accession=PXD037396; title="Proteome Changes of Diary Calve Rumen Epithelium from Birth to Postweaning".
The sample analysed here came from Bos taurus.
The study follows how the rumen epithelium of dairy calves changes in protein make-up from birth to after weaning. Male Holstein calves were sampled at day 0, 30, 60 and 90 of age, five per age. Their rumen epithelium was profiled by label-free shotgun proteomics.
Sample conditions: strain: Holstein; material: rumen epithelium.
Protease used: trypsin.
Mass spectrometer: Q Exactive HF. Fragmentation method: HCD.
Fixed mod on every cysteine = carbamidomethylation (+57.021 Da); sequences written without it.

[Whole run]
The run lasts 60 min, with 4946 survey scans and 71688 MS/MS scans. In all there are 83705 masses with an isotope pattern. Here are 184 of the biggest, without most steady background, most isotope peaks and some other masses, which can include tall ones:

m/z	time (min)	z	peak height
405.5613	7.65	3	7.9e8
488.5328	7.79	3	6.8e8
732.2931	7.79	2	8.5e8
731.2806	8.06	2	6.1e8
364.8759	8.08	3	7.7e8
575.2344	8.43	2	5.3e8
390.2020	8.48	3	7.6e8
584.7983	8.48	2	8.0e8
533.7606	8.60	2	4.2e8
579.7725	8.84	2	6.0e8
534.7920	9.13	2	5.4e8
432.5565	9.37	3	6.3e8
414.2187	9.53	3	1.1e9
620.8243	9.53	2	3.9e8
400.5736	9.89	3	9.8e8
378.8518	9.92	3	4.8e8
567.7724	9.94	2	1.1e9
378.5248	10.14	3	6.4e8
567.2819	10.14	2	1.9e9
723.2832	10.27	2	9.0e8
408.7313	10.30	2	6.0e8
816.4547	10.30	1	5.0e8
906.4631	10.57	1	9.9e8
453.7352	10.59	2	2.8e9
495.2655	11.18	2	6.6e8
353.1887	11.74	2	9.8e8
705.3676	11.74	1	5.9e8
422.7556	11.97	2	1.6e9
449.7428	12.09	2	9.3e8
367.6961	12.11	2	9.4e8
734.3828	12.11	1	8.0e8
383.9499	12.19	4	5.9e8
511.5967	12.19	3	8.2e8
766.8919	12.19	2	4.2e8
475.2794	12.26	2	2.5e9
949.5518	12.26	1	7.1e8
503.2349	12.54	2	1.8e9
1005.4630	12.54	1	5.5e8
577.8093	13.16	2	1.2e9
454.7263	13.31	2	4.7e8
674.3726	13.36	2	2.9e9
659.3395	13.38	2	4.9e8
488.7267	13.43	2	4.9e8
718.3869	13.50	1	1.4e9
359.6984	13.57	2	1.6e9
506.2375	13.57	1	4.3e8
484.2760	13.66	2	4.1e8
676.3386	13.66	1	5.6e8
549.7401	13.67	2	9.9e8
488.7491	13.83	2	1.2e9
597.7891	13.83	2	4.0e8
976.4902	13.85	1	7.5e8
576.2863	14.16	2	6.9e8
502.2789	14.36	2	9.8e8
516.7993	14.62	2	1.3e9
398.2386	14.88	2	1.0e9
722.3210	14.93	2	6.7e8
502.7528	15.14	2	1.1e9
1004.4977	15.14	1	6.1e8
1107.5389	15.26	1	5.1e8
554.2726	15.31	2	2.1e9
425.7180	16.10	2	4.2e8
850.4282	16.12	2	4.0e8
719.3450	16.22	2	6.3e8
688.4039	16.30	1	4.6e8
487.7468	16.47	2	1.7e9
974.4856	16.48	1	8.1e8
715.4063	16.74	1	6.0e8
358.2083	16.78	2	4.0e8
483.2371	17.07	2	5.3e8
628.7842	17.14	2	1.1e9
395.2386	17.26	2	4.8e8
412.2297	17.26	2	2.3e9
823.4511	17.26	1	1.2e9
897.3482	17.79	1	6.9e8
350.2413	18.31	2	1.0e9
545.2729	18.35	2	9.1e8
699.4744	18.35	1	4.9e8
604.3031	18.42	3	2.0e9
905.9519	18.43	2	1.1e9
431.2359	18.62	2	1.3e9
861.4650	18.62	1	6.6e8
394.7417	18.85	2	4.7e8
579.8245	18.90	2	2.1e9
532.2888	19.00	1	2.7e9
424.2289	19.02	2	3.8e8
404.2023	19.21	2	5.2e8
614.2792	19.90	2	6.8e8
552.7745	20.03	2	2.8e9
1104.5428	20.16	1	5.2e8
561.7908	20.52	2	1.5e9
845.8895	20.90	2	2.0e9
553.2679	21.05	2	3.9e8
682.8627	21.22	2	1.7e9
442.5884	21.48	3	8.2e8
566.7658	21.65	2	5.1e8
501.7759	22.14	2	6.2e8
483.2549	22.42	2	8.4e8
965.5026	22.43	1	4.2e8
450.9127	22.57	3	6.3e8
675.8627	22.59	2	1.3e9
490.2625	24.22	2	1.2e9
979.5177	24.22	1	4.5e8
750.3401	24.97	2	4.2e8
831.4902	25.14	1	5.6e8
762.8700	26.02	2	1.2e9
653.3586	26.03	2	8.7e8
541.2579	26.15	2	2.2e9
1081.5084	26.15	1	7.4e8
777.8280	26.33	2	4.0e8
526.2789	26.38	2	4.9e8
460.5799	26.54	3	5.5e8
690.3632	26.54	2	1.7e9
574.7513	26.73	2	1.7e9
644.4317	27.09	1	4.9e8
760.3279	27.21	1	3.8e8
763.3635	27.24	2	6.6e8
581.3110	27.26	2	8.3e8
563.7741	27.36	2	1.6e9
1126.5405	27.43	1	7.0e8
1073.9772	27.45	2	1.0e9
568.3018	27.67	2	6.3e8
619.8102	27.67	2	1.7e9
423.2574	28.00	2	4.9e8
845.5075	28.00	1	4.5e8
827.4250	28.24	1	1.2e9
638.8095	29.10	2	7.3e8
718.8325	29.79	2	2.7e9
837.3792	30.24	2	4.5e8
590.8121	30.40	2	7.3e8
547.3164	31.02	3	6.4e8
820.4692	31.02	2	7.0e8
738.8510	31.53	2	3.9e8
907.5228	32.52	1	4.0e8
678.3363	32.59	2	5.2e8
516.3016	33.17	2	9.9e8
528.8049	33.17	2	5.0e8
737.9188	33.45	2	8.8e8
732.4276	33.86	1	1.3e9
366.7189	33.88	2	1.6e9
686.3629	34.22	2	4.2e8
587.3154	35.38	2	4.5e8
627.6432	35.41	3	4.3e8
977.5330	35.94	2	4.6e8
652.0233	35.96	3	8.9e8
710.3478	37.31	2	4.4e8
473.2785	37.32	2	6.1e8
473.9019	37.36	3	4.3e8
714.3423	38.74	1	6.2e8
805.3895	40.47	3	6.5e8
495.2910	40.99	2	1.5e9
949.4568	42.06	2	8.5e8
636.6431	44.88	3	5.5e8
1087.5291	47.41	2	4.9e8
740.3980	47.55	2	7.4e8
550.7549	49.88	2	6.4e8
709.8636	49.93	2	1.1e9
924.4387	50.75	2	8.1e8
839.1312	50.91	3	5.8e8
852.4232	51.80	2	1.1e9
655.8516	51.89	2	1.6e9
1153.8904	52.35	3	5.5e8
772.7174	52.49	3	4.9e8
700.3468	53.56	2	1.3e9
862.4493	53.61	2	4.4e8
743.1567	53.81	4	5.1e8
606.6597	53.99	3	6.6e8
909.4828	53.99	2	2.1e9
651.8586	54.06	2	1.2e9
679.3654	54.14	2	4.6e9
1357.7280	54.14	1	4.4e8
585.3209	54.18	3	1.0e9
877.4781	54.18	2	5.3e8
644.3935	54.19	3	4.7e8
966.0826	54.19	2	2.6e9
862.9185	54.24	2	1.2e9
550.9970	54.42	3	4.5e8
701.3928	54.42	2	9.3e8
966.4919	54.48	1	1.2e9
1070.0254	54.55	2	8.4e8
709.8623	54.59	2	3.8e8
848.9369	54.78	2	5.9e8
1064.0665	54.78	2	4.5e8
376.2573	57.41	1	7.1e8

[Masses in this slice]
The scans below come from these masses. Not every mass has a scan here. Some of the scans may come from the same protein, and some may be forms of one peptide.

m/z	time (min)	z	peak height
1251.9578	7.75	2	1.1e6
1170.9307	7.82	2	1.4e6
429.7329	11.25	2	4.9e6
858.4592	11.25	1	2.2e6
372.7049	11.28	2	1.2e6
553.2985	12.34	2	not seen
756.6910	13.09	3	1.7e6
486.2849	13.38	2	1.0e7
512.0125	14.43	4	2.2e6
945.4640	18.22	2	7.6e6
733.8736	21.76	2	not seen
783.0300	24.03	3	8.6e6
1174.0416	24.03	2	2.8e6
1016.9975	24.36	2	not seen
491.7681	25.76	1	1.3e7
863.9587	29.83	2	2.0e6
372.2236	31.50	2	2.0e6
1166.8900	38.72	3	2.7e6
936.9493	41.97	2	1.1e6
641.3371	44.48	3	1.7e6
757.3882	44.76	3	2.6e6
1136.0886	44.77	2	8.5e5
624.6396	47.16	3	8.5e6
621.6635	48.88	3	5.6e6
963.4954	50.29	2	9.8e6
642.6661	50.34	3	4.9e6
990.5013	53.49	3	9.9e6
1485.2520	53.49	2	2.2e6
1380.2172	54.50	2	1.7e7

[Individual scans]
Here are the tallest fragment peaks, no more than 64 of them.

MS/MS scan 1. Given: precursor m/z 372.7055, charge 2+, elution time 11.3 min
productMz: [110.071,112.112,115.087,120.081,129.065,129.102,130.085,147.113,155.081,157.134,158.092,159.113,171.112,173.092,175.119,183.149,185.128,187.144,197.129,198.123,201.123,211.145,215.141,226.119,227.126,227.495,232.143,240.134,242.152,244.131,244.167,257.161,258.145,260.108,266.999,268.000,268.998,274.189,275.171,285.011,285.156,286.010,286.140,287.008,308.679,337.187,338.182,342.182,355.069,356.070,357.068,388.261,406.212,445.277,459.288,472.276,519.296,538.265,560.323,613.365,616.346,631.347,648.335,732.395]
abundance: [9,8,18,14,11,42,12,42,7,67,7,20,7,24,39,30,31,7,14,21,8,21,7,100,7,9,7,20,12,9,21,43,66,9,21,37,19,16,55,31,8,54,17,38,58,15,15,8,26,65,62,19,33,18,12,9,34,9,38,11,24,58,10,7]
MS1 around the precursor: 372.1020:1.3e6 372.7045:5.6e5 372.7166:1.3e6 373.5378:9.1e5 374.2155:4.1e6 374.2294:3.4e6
Likeliest peptide: GAPLMQK, very strong
Source protein: Catenin delta 1 (CTNND1, A0A3Q1M1Q5)
What each peak is: b2 at 129.065; y1-H2O at 129.102; y1-NH3 at 130.085; y1 at 147.113; a3 at 198.123; b3 at 226.119; y2-H2O at 257.161; y2-NH3 at 258.145; y2 at 275.171; y5++ at 308.679; PLM internal at 342.182; y3 at 406.212; y4 at 519.296; y5 at 616.346

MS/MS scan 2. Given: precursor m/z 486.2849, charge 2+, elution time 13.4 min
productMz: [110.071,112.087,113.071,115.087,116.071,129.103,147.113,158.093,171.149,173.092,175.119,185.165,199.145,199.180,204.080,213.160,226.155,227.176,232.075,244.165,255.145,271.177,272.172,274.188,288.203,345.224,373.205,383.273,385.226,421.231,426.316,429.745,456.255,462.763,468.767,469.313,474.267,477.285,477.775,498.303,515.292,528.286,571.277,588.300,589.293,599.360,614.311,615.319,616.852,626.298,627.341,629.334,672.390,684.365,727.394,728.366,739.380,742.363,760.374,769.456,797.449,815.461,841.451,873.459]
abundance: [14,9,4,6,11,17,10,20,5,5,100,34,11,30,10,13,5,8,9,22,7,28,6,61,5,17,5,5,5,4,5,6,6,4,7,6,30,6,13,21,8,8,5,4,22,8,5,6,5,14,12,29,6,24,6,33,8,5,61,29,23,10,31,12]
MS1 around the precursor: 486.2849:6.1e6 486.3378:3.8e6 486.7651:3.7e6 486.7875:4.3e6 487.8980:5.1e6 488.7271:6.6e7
Likeliest peptide: LLRDEGLR, very strong
Source protein: Vesicle-associated membrane protein-associated protein A (VAPA, Q0VCY1)
What each peak is: imm. R-NH3 at 112.087; y1-NH3 at 158.093; y1 at 175.119; a2 at 199.180; b2 at 227.176; y2-NH3 at 271.177; y2 at 288.203; y3 at 345.224; y6++ at 373.205; b3 at 383.273; y7-NH3++ at 421.231; y7++ at 429.745; y4-H2O at 456.255; y4 at 474.267; parent-H2O++ at 477.285; parent-NH3++ at 477.775; b4 at 498.303; y5-H2O at 571.277; y5 at 589.293; b5 at 627.341; b6 at 684.365; y6-NH3 at 728.366; a7 at 769.456; b7 at 797.449; y7-NH3 at 841.451

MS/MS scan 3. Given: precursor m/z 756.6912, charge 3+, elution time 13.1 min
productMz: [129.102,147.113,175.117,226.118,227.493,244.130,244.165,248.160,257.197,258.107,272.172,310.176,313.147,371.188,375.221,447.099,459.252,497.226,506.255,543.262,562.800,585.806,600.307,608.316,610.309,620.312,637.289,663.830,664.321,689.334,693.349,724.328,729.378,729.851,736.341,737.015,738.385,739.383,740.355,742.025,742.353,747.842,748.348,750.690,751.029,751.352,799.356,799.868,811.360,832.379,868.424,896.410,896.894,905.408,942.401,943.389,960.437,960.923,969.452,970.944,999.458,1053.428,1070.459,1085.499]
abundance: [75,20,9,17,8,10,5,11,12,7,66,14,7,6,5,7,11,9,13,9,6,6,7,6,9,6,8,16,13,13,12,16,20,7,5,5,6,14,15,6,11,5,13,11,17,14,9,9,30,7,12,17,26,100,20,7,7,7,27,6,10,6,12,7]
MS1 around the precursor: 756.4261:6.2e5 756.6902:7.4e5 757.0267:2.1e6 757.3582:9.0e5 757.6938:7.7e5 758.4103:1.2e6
Likeliest peptide: SDKKPDREEIQMSSMGSNTK, very strong
Source protein: Catenin delta 1 (CTNND1, A0A3Q1M1Q5)
What each peak is: y1-H2O at 129.102; y1 at 147.113; DK internal at 244.130; y2 at 248.160; KK internal at 257.197; b3-H2O at 313.147; b4 at 459.252; y5 at 506.255; b9++ at 543.262; y6 at 637.289; b11++ at 663.830; y18+++ at 689.334; y7 at 724.328; PDREEI internal at 740.355; parent-H2O+++ at 750.690; parent-H2O+++ isotope at 751.029; y8 at 811.360; y16-H2O++ at 896.410; y16-NH3++ at 896.894; y16++ at 905.408; y9 at 942.401; y17++ at 969.452; y10-NH3 at 1053.428; y10 at 1070.459

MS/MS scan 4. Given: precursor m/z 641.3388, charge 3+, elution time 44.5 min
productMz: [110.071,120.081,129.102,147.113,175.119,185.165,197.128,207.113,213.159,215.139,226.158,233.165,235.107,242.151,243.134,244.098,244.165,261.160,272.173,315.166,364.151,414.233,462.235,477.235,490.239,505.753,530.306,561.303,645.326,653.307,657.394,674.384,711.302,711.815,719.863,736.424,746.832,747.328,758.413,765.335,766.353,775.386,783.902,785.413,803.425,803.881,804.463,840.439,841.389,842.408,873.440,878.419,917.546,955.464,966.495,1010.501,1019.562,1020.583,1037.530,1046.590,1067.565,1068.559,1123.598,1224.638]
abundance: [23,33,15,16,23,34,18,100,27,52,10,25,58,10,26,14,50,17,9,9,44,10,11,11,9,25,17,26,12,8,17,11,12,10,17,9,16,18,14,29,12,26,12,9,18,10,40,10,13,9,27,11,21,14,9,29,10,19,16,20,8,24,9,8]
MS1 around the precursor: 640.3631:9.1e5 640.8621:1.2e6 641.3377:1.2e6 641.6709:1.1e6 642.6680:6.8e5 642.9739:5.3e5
Likeliest peptide: EIIQDVTLHDLDVANAR, very strong
Source protein: RuvB-like helicase (RUVBL1, A0AAA9S0V6)
What each peak is: imm. H at 110.071; y1 at 175.119; a2 at 215.139; b2 at 243.134; y9++ at 505.753; y5 at 530.306; y6 at 645.326; y13++ at 719.863; y7 at 758.413; y14-NH3++ at 775.386; y14++ at 783.902; y15++ at 840.439; y8 at 873.440; y9 at 1010.501; y10 at 1123.598; y11 at 1224.638

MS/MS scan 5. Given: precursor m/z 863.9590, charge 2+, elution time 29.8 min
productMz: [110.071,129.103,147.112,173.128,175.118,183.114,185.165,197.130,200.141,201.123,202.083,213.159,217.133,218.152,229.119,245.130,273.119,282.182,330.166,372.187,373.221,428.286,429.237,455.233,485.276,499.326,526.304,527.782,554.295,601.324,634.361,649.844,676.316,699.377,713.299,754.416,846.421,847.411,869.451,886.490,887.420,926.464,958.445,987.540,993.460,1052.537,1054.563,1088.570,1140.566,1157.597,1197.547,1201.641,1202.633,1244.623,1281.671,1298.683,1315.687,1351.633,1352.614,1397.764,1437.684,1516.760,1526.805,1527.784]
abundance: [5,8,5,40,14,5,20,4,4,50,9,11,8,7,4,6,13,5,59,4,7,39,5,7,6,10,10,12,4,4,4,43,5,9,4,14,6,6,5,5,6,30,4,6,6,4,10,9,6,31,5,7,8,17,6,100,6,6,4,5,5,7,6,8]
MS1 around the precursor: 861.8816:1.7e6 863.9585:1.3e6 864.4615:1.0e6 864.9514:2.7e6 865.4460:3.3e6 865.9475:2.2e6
Likeliest peptide: TVEVPFKGDVEHTIR, very strong
Source protein: GMP reductase 2 (GMPR2, Q32L93)
What each peak is: imm. H at 110.071; a2 at 173.128; y1 at 175.118; b2-H2O at 183.114; VP internal at 197.130; b2 at 201.123; PF-CO internal at 217.133; VE internal at 229.119; PF internal at 245.130; b3 at 330.166; PFK internal at 373.221; b4 at 429.237; y8-NH3++ at 455.233; y4 at 526.304; y9++ at 527.782; y10++ at 601.324; y11++ at 649.844; y12++ at 699.377; y6 at 754.416; y7 at 869.451; y8 at 926.464; y9 at 1054.563; y10 at 1201.641; y11-NH3 at 1281.671; y11 at 1298.683; y12 at 1397.764; y13 at 1526.805

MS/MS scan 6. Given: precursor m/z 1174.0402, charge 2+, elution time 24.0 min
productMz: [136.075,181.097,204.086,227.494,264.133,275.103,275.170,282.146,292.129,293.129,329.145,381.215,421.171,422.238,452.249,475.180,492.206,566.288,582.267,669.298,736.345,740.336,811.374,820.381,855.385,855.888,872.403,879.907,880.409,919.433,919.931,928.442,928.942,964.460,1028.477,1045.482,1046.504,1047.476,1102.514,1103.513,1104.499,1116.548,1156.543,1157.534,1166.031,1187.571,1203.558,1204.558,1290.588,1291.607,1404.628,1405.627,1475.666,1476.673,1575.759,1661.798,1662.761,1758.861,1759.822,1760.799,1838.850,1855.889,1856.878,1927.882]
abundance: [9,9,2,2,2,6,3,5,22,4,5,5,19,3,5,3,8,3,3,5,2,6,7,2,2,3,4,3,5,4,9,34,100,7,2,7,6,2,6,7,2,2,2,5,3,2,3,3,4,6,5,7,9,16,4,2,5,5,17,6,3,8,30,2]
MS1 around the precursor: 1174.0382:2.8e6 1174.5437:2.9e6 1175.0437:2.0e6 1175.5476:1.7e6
Likeliest peptide: YQEAPPSVANSTGPHAASCFGAK, very strong
Source protein: Catenin delta 1 (CTNND1, A0A3Q1M1Q5)
What each peak is: imm. Y at 136.075; a2 at 264.133; b2-NH3 at 275.103; y3 at 275.170; PPS internal at 282.146; b2 at 292.129; QEA internal at 329.145; PPSV internal at 381.215; b3 at 421.171; y4 at 422.238; PPSVA internal at 452.249; b4-NH3 at 475.180; b4 at 492.206; PPSVAN internal at 566.288; y5 at 582.267; y6 at 669.298; y7 at 740.336; y8 at 811.374; b8-NH3 at 855.385; b8 at 872.403; y18++ at 879.907; y18++ isotope at 880.409; y19-H2O++ at 919.433; y19-NH3++ at 919.931; y19++ at 928.442; y21++ at 1028.477; y10 at 1045.482; y11 at 1102.514; y11 isotope at 1103.513; y12 at 1203.558; y12 isotope at 1204.558; y13 at 1290.588; y14 at 1404.628; y14 isotope at 1405.627; y15 at 1475.666; y15 isotope at 1476.673; y19-NH3 at 1838.850; y19 at 1855.889

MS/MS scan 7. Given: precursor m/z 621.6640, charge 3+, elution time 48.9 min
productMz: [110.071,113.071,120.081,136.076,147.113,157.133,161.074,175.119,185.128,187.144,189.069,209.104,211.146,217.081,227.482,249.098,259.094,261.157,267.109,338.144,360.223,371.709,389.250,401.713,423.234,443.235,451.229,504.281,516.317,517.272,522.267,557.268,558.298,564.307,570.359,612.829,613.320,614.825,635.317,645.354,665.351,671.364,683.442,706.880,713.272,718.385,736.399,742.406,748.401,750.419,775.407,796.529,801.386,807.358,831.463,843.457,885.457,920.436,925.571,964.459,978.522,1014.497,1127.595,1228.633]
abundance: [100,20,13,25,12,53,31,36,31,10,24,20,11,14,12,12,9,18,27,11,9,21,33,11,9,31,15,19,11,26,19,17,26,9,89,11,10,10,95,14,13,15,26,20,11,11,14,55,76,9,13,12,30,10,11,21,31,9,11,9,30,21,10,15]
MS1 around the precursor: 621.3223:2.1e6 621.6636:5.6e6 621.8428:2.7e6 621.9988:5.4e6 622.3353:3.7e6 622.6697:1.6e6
Likeliest peptide: ALEHALTLEHIMDLTR, very strong
Source protein: Cytoplasmic dynein 1 heavy chain 1 (DYNC1H1, A0AAA9SIR0)
What each peak is: imm. H at 110.071; a2 at 157.133; y1 at 175.119; b2 at 185.128; HA internal at 209.104; EH-H2O internal at 249.098; EH internal at 267.109; EHA internal at 338.144; y3 at 389.250; a4 at 423.234; y7++ at 443.235; b4 at 451.229; y4 at 504.281; y13+++ at 517.272; b5 at 522.267; b10++ at 558.298; y10++ at 614.825; y5 at 635.317; y11++ at 671.364; y12++ at 706.880; b7-H2O at 718.385; b7 at 736.399; y6 at 748.401; y13++ at 775.407; b8-H2O at 831.463; y7 at 885.457; b9 at 978.522; y8 at 1014.497; y9 at 1127.595; y10 at 1228.633
Likely interfering peptide: GMEELIPLVNK [z=2] - y1 at 147.113; b2 at 189.069; y2 at 261.157; y3 at 360.223; y5 at 570.359; y6 at 683.442; y7 at 796.529; y8 at 925.571

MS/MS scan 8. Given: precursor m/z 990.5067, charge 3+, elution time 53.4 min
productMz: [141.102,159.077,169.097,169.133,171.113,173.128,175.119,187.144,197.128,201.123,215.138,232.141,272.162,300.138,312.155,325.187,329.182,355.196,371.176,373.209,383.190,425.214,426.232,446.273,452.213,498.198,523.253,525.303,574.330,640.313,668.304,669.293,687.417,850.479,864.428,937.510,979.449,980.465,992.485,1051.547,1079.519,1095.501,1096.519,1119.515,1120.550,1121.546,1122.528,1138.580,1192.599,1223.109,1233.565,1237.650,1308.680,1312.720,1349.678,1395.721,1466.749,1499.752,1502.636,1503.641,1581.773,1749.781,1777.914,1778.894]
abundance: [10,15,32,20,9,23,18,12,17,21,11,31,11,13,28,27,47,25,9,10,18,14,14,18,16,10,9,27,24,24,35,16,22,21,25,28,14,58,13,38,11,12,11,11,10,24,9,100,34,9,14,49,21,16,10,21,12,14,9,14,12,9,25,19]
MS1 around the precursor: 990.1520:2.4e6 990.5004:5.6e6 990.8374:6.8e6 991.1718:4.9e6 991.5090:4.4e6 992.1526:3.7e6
Likeliest peptide: TVQPVPMGPDGLPVDASAVSNSYIQTLGR, very strong
Source protein: Catenin delta 1 (CTNND1, A0A3Q1M1Q5)
What each peak is: AS internal at 159.077; PV-CO internal at 169.133; GL internal at 171.113; a2 at 173.128; y1 at 175.119; TL-CO internal at 187.144; PV internal at 197.128; b2 at 201.123; TL internal at 215.138; y2 at 232.141; TLG internal at 272.162; b3-NH3 at 312.155; VQP internal at 325.187; b3 at 329.182; PDGL internal at 383.190; b4 at 426.232; y4 at 446.273; PMGPD internal at 498.198; b5 at 525.303; y5 at 574.330; y6 at 687.417; y7 at 850.479; y8 at 937.510; y9 at 1051.547; b11 at 1079.519; y10-NH3 at 1121.546; y10 at 1138.580; b12 at 1192.599; y24++ at 1223.109; y11 at 1237.650; y12 at 1308.680; y13 at 1395.721; y14 at 1466.749; y15 at 1581.773; y17 at 1777.914

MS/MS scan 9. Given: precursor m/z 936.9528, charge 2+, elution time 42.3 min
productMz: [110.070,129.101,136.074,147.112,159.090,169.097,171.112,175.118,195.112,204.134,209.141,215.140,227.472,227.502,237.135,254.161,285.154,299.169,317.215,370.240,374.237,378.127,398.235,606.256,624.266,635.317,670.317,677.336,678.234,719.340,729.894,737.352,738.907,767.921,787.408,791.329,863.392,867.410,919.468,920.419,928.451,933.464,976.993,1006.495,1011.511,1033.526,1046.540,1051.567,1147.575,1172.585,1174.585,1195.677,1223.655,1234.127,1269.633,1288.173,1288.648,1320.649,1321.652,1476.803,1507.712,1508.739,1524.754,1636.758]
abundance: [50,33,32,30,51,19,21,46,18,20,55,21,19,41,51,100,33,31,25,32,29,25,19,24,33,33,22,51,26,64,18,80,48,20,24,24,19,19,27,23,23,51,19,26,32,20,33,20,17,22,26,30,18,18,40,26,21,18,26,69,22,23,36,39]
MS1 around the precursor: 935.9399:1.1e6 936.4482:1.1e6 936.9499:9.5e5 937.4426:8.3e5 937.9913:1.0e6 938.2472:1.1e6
Likeliest peptide: HVEWESVLTN[+0.9840]TAGCLR, moderate
Source protein: Catenin delta 1 (CTNND1, A0A3Q1M1Q5), if the peptide is right
What each peak is: imm. H at 110.070; imm. W at 159.090; y1 at 175.118; a2 at 209.141; b2 at 237.135; y6 at 677.336; b7 at 867.410; y9 at 1006.495; y11-H2O at 1174.585; y12 at 1321.652; y13 at 1507.712; y14 at 1636.758

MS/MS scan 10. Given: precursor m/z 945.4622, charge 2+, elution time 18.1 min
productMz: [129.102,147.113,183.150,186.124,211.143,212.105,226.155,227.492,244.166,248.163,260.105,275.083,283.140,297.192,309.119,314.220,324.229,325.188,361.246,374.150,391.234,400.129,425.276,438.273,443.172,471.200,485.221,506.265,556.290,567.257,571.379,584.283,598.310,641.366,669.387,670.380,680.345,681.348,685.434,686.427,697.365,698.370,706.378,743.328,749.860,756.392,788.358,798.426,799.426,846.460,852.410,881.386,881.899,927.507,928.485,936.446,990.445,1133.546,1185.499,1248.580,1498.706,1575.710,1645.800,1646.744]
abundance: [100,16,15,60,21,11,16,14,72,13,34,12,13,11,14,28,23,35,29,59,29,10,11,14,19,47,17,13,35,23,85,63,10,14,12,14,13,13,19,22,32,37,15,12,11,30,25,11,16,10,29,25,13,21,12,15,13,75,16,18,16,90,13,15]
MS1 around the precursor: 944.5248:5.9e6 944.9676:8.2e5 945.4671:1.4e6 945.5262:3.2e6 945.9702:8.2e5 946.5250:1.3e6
Likeliest peptide: GKKPTEDPTNDTVDFPK via the M+1 peak, very strong
Source protein: Catenin delta 1 (CTNND1, A0A3Q1M1Q5)
What each peak is: y1-H2O at 129.102; y1 at 147.113; b2 at 186.124; y2-H2O at 226.155; y2 at 244.166; b3-NH3 at 297.192; b3 at 314.220; y3 at 391.234; y4 at 506.265; b6 at 641.366; y6 at 706.378; b14++ at 749.860; b7 at 756.392; y14++ at 788.358; y15++ at 852.410; parent-NH3++ at 936.446; y10 at 1133.546; y11 at 1248.580; b14 at 1498.706; y14 at 1575.710; b15 at 1645.800

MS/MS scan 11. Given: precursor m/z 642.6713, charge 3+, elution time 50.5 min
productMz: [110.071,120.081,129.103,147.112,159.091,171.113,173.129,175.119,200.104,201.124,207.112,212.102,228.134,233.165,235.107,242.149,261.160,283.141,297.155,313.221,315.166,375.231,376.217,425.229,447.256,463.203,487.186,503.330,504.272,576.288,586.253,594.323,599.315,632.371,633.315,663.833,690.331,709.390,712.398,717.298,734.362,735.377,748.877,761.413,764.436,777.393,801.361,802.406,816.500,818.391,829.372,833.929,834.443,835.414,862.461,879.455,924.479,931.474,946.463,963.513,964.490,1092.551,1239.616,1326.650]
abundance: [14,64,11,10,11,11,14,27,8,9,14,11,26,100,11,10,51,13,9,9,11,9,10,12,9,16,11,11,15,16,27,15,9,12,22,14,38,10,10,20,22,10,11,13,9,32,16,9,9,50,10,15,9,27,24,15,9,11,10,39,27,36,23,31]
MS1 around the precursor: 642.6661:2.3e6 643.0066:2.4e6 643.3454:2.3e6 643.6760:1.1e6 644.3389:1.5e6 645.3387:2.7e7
Likeliest peptide: NPAILEASAGAIQNLCAGR, strong
Source protein: Catenin delta 1 (CTNND1, A0A3Q1M1Q5)
What each peak is: y1 at 175.119; b2 at 212.102; b3 at 283.141; y4 at 463.203; y5 at 576.288; y6 at 690.331; b7 at 709.390; y7-NH3 at 801.361; y7 at 818.391; b10 at 924.479; y8 at 931.474

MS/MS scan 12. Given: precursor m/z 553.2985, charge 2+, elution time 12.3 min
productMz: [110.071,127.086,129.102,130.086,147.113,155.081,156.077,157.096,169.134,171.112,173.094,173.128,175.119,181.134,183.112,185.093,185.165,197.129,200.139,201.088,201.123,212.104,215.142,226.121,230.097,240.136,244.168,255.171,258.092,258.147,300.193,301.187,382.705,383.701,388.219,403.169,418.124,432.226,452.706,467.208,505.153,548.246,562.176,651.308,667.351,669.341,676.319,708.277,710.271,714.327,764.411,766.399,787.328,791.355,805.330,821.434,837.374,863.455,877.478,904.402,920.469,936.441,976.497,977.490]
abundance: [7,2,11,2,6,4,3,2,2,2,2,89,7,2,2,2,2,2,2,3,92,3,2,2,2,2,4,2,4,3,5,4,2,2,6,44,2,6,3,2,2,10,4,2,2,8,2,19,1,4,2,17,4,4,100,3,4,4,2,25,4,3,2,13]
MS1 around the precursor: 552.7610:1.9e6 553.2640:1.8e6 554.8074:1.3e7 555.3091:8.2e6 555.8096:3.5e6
Likeliest peptide: KGGPPPPNWR, strong
Source protein: Catenin delta 1 (CTNND1, A0A3Q1M1Q5)
What each peak is: y1 at 175.119; b3-NH3 at 226.121; y6++ at 383.701; y7++ at 432.226; y5 at 669.341; y6 at 766.399; y7 at 863.455; y8 at 920.469; y9 at 977.490

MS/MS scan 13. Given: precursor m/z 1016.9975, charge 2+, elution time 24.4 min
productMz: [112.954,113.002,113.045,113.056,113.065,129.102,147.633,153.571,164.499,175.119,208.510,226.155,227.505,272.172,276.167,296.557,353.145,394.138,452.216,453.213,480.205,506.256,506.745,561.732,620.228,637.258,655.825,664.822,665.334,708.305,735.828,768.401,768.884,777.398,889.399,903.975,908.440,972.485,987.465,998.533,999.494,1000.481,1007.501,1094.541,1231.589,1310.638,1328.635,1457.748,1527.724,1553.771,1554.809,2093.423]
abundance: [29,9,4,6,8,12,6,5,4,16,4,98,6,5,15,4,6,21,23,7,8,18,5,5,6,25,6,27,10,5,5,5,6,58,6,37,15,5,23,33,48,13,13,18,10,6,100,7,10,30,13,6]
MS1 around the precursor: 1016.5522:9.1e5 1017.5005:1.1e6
Likeliest peptide: [-17.0265]-QDGPVPKPHSVSLSDTETR, very strong
Source protein: Vesicle-associated membrane protein-associated protein A (VAPA, Q0VCY1)
What each peak is: y1 at 175.119; PK internal at 226.155; y2 at 276.167; a5 at 452.216; b5 at 480.205; y4 at 506.256; y12-H2O++ at 655.825; y12++ at 664.822; y6 at 708.305; y14-H2O++ at 768.401; y14-NH3++ at 768.884; y14++ at 777.398; y17++ at 903.975; y8 at 908.440; y9 at 1007.501; y10 at 1094.541; y11 at 1231.589; y12-H2O at 1310.638; y12 at 1328.635; b15 at 1527.724; y14 at 1553.771

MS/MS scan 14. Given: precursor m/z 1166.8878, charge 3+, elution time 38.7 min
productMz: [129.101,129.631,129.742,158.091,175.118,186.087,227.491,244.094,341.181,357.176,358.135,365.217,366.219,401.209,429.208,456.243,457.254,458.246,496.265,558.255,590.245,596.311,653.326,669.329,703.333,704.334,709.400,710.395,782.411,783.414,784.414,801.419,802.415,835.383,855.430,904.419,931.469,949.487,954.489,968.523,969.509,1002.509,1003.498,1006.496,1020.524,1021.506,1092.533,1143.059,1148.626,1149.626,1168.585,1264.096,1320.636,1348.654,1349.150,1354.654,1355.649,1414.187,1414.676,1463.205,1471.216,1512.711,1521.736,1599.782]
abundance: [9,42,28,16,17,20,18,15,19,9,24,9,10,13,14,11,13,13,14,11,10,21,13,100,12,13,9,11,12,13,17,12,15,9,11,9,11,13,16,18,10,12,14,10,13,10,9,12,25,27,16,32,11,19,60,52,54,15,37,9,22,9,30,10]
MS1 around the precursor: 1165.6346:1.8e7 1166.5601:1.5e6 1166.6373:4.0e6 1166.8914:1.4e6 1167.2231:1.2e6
Likeliest peptide: NADGVTLMGINQTGDQASQN[+0.9840]KPSSDLSVPGNPER, moderate; alternatively NADGVTLMGINQTGDQ[+0.9840]ASQNKPSSDLSVPGNPER, very weak; alternatively NADGVTLMGINQTGDQASQ[+0.9840]NKPSSDLSVPGNPER, very weak
Source protein: Protein kinase C and casein kinase substrate in neurons 2 (PACSIN2, Q1RMR9)
What each peak is under the best match: a2 at 158.091; y1 at 175.118; b2 at 186.087; DQ internal at 244.094; N[+0.9840]KP internal at 341.181; b4 at 358.135; y3 at 401.209; b6 at 558.255; b7-H2O at 653.326; y6 at 669.329; y8 at 855.430; b10-H2O at 954.489; y9 at 968.523; y19++ at 1006.496; y21++ at 1092.533; y22++ at 1143.059; y24++ at 1264.096; y25++ at 1320.636; y26++ at 1349.150; y13 at 1354.654; b14-NH3 at 1355.649; y27++ at 1414.676; y28++ at 1471.216; y29-H2O++ at 1512.711; y29++ at 1521.736; y31++ at 1599.782

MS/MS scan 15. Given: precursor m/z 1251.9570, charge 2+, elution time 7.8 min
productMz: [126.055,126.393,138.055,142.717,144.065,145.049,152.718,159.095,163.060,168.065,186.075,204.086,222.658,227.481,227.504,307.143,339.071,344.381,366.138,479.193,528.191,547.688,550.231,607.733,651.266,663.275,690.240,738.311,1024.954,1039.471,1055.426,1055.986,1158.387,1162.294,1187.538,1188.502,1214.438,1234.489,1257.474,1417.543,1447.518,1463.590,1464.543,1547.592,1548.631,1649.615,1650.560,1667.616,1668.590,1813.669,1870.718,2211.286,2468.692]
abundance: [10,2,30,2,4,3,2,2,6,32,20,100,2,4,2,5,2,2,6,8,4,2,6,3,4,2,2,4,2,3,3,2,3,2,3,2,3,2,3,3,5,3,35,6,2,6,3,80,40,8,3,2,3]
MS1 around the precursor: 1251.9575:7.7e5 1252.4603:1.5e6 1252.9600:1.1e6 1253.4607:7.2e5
Likeliest peptide: SYCSDN[+1038.3751]STAGDCK, strong
Source protein: Sialomucin core protein 24 (CD164, Q2YDH0)
What each peak is: ox HexNAc fragment at 138.055; ox HexNAc fragment at 144.065; ox HexNAc-2H2O at 168.065; ox HexNAc-H2O at 186.075; ox HexNAc at 204.086; y2 at 307.143; ox HexHexNAc at 366.138; y4 at 479.193; ox Hex2HexNAc at 528.191; y5 at 550.231; y11++ at 607.733; y6 at 651.266; y7 at 738.311; b11 at 1158.387; y11 at 1214.438; Y0 at 1464.543; Y1 at 1667.616; Y1+Fuc at 1813.669; Y2 at 1870.718

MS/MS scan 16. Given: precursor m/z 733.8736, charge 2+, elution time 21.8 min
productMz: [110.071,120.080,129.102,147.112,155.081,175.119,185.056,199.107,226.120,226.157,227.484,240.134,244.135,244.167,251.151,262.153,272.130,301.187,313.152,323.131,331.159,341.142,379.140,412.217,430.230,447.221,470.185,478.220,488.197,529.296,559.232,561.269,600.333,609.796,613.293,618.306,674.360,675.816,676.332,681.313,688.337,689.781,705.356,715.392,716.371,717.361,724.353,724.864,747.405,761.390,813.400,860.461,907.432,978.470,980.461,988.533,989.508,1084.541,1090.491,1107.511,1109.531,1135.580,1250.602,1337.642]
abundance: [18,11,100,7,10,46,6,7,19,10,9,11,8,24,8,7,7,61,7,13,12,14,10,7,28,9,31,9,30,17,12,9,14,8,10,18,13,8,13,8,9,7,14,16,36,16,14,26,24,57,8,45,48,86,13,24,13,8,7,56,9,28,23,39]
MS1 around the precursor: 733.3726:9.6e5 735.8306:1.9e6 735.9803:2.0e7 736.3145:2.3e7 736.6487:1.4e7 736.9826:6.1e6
Likeliest peptide: KSDFQVSLNNASR via the M+1 peak, very strong
Source protein: Catenin delta 1 (CTNND1, A0A3Q1M1Q5)
What each peak is: imm. F at 120.080; y1 at 175.119; b2-NH3 at 199.107; y2 at 262.153; b3-H2O at 313.152; b3 at 331.159; y5 at 561.269; y6 at 674.360; b6-NH3 at 688.337; b6 at 705.356; parent-NH3++ at 724.864; y7 at 761.390; y8 at 860.461; y9 at 988.533; y10 at 1135.580; y11 at 1250.602; y12 at 1337.642

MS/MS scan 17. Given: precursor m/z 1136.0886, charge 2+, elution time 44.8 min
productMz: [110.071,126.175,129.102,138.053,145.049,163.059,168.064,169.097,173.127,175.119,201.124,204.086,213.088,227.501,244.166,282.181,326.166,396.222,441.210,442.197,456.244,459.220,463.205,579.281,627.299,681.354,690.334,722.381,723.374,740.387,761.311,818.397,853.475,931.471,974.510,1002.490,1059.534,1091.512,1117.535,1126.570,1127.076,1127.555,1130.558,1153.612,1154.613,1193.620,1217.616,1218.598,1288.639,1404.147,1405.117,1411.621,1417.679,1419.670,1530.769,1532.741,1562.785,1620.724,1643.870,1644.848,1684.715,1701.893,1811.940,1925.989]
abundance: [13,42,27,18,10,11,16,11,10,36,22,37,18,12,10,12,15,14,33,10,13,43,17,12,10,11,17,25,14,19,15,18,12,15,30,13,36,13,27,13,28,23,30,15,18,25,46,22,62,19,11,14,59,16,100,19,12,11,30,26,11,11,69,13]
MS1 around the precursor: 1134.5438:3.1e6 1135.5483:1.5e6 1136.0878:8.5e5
Likeliest peptide: ESKNPAILEASAGAIQNLCAGR via the M+1 peak, very strong
Source protein: Catenin delta 1 (CTNND1, A0A3Q1M1Q5)
What each peak is: PA internal at 169.097; y1 at 175.119; PAI internal at 282.181; NPAI internal at 396.222; b4-H2O at 441.210; b4-NH3 at 442.197; b4 at 459.220; y4 at 463.205; b6 at 627.299; y6 at 690.334; b7-H2O at 722.381; b7-NH3 at 723.374; b7 at 740.387; y7 at 818.397; b8 at 853.475; y8 at 931.471; y10 at 1059.534; parent-H2O++ at 1126.570; parent-NH3++ at 1127.076; y11 at 1130.558; b12-H2O at 1193.620; y12 at 1217.616; y13 at 1288.639; y14 at 1417.679; y15 at 1530.769; y16 at 1643.870; y18 at 1811.940; y19 at 1925.989

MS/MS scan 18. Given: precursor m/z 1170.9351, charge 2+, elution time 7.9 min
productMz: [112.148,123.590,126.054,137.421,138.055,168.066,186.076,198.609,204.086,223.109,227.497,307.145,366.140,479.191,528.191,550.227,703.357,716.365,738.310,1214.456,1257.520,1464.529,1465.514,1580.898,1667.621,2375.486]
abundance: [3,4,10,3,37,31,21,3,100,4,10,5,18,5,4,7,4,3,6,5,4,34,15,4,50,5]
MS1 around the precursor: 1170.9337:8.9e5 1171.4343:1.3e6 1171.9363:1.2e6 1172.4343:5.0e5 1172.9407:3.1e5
Likeliest peptide: SYCSDNSTAGDCK plus an N-glycan near 876 Da; its composition is open, strong
Source protein: Sialomucin core protein 24 (CD164, Q2YDH0)
What each peak is: ox HexNAc fragment at 138.055; ox HexNAc-2H2O at 168.066; ox HexNAc-H2O at 186.076; ox HexNAc at 204.086; a2 at 223.109; y2 at 307.145; ox HexHexNAc at 366.140; y4 at 479.191; ox Hex2HexNAc at 528.191; y5 at 550.227; y7 at 738.310; y11 at 1214.456; Y0 at 1464.529; Y1 at 1667.621

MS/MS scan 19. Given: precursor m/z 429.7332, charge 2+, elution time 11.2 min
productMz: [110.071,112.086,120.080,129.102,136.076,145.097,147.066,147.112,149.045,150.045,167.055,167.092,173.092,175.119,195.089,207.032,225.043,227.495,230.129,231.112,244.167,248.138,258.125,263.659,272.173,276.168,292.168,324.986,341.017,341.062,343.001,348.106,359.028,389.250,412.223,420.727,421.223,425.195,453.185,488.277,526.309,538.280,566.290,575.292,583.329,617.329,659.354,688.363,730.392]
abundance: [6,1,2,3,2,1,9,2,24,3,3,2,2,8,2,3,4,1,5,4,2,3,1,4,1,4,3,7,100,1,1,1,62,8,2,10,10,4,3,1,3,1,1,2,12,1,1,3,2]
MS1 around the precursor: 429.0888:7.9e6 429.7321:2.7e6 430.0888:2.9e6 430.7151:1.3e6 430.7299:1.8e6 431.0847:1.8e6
Likeliest peptide: QFGHLTR, very strong
Source protein: Cytochrome b-c1 complex subunit 8 (UQCRQ, P13271)
What each peak is: imm. H at 110.071; imm. R-NH3 at 112.086; imm. F at 120.080; y1 at 175.119; a2 at 248.138; b2-H2O at 258.125; y4++ at 263.659; y2 at 276.168; y5++ at 292.168; y3 at 389.250; parent-H2O++ at 420.727; parent-NH3++ at 421.223; b4-NH3 at 453.185; y4 at 526.309; y5 at 583.329; y6 at 730.392

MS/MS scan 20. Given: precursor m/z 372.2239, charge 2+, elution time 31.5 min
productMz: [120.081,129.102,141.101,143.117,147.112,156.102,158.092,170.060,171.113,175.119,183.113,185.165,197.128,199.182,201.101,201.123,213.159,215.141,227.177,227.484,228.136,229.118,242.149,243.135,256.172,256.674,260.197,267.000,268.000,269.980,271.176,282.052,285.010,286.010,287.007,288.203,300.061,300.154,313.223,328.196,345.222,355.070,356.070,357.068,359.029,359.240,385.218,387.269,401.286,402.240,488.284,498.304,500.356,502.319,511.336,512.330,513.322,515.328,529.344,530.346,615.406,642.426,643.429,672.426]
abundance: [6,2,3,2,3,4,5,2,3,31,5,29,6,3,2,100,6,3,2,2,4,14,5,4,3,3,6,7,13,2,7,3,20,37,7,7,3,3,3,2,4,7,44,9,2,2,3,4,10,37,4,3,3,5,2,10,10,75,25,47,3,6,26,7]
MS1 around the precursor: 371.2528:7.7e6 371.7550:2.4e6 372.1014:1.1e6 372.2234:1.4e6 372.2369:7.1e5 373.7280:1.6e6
Likeliest peptide: DIIGGIR, weak; alternatively DILGGIR, weak
Source protein: GMP reductase 2 (GMPR2, Q32L93), if the peptide is right
What each peak is under the best match: y1-NH3 at 158.092; y1 at 175.119; a2 at 201.123; b2 at 229.118; y2-NH3 at 271.176; y2 at 288.203; y3-NH3 at 328.196; y3 at 345.222; y4-NH3 at 385.218; y4 at 402.240; y5-NH3 at 498.304; y5 at 515.328

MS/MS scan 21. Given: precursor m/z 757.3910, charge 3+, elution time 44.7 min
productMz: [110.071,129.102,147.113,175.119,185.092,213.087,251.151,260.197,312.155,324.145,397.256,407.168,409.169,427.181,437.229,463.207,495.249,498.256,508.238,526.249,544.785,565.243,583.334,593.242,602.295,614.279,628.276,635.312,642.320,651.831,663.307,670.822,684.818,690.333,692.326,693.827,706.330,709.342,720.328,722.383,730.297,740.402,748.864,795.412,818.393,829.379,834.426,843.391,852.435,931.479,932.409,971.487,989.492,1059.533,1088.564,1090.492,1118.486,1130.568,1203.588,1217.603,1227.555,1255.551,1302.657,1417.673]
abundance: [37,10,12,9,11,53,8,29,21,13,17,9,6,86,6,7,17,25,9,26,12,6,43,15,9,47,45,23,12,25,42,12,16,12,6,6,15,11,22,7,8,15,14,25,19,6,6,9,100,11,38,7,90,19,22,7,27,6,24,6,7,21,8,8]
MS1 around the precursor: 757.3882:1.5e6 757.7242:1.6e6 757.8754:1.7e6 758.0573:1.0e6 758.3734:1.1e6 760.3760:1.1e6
Relative to scan 11, this peptide measures about 344.16 Da heavier. Recurring here: scan 11's y1, y4, y6, y7 and y8.
Likeliest peptide: ESKNPAILEASAGAIQNLCAGR, strong
Source protein: Catenin delta 1 (CTNND1, A0A3Q1M1Q5)
What each peak is: y1 at 175.119; y4 at 463.207; y6 at 690.333; y14++ at 709.342; b7-H2O at 722.383; y7 at 818.393; y8 at 931.479; y10 at 1059.533; y11 at 1130.568; y12 at 1217.603; y14 at 1417.673

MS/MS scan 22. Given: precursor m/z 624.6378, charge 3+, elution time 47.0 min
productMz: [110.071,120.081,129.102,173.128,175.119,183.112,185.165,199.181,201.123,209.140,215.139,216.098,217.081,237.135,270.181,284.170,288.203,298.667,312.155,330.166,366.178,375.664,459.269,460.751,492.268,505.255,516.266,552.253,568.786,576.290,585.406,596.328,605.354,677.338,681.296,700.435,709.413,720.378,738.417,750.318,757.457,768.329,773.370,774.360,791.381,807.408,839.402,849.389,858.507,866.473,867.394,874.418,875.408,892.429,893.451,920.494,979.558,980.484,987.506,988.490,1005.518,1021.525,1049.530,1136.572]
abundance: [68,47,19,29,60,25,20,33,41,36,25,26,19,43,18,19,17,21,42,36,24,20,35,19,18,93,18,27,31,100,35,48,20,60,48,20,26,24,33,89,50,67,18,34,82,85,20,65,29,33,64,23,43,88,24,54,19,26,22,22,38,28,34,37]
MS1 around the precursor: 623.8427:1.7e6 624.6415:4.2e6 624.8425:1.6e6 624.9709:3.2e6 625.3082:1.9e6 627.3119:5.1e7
Likeliest peptide: HVEWESVLTNTAGCLR, very strong
Source protein: Catenin delta 1 (CTNND1, A0A3Q1M1Q5)
What each peak is: imm. H at 110.071; y1 at 175.119; a2 at 209.140; LT internal at 215.139; TN internal at 216.098; ES internal at 217.081; b2 at 237.135; y2 at 288.203; y6-H2O++ at 330.166; b3 at 366.178; b6-H2O++ at 375.664; y4 at 505.255; b4 at 552.253; y5 at 576.290; y6 at 677.338; b5 at 681.296; b6-H2O at 750.318; b6 at 768.329; y7-H2O at 773.370; y7-NH3 at 774.360; y7 at 791.381; a7 at 839.402; b15++ at 849.389; b7 at 867.394; y8-H2O at 874.418; y8-NH3 at 875.408; y8 at 892.429; b8 at 980.484; y9-H2O at 987.506; y9-NH3 at 988.490; y9 at 1005.518

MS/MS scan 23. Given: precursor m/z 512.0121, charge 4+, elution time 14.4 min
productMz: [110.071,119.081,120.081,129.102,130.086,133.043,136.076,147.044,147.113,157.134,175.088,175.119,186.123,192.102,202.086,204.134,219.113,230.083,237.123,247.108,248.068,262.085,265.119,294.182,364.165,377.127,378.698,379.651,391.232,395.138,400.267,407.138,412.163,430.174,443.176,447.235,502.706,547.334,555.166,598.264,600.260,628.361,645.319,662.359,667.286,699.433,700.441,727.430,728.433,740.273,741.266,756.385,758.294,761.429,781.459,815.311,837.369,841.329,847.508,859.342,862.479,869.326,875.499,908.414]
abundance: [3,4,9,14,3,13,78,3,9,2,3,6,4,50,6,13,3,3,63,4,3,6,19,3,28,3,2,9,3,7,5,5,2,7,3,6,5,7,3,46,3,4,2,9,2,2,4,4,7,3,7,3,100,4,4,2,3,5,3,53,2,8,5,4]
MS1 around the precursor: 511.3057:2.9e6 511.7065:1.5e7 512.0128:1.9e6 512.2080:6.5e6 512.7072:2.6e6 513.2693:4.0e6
Likeliest peptide: GKKPTEDPTNDTVDFPKR, strong
Source protein: Catenin delta 1 (CTNND1, A0A3Q1M1Q5)
What each peak is: imm. F at 120.081; y1 at 175.119; b2 at 186.123; b7++ at 378.698; y3 at 400.267; y4 at 547.334; y11++ at 645.319; y5 at 662.359; b7 at 756.385; y6 at 761.429; y7 at 862.479
Likely interfering peptide: YTCSFCGK [z=2] - y1 at 147.113; y2 at 204.134; b2 at 265.119; y3 at 364.165; y5 at 598.264; y6 at 758.294; y7 at 859.342

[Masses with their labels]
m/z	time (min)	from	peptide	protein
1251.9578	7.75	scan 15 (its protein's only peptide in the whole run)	SYCSDN[+1038.3751]STAGDCK	CD164 (rests on one peptide)
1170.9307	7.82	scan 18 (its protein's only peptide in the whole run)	SYCSDNSTAGDCK, glycosylated (about 876 Da of glycan, composition uncertain)	CD164 (rests on one peptide)
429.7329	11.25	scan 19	QFGHLTR	UQCRQ
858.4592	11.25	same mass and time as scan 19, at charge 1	QFGHLTR	UQCRQ
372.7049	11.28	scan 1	GAPLMQK	CTNND1
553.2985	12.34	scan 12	KGGPPPPNWR	CTNND1
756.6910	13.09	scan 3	SDKKPDREEIQMSSMGSNTK	CTNND1
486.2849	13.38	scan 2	LLRDEGLR	VAPA
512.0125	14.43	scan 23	GKKPTEDPTNDTVDFPKR	CTNND1
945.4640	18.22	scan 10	GKKPTEDPTNDTVDFPK via the M+1 peak	CTNND1
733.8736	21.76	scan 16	KSDFQVSLNNASR via the M+1 peak	CTNND1
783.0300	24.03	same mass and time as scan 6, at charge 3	YQEAPPSVANSTGPHAASCFGAK	CTNND1
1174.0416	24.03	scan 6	YQEAPPSVANSTGPHAASCFGAK	CTNND1
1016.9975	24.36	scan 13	[-17.0265]-QDGPVPKPHSVSLSDTETR	VAPA
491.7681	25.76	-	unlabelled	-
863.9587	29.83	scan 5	TVEVPFKGDVEHTIR	GMPR2
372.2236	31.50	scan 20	DIIGGIR (only a guess)	GMPR2, if the peptide is right
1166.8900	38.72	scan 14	NADGVTLMGINQTGDQASQN[+0.9840]KPSSDLSVPGNPER (site uncertain)	PACSIN2
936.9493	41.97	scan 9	HVEWESVLTN[+0.9840]TAGCLR (uncertain)	CTNND1, if the peptide is right
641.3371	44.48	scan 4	EIIQDVTLHDLDVANAR	RUVBL1
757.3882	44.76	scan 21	ESKNPAILEASAGAIQNLCAGR	CTNND1
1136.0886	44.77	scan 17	ESKNPAILEASAGAIQNLCAGR via the M+1 peak	CTNND1
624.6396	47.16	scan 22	HVEWESVLTNTAGCLR	CTNND1
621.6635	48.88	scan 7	ALEHALTLEHIMDLTR	DYNC1H1
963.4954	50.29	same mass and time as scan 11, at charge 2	NPAILEASAGAIQNLCAGR	CTNND1
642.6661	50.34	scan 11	NPAILEASAGAIQNLCAGR	CTNND1
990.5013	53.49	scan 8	TVQPVPMGPDGLPVDASAVSNSYIQTLGR	CTNND1
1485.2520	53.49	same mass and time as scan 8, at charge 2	TVQPVPMGPDGLPVDASAVSNSYIQTLGR	CTNND1
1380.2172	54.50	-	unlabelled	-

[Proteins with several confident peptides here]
- Scans 1, 3, 6, 8, 10, 11, 12, 16, 17, 21, 22 and 23: 11 peptides of Catenin delta 1 (CTNND1, A0A3Q1M1Q5). These scans cover residues 152-180, 355-364, 520-535, 600-622, 632-649, 674-695, 846-858, 879-898 and 931-937 of its 938 residues. Scan 9 may belong here too.
- Scans 2 and 13: 2 peptides of Vesicle-associated membrane protein-associated protein A (VAPA, Q0VCY1). These scans cover residues 155-173 and 195-202 of its 249 residues.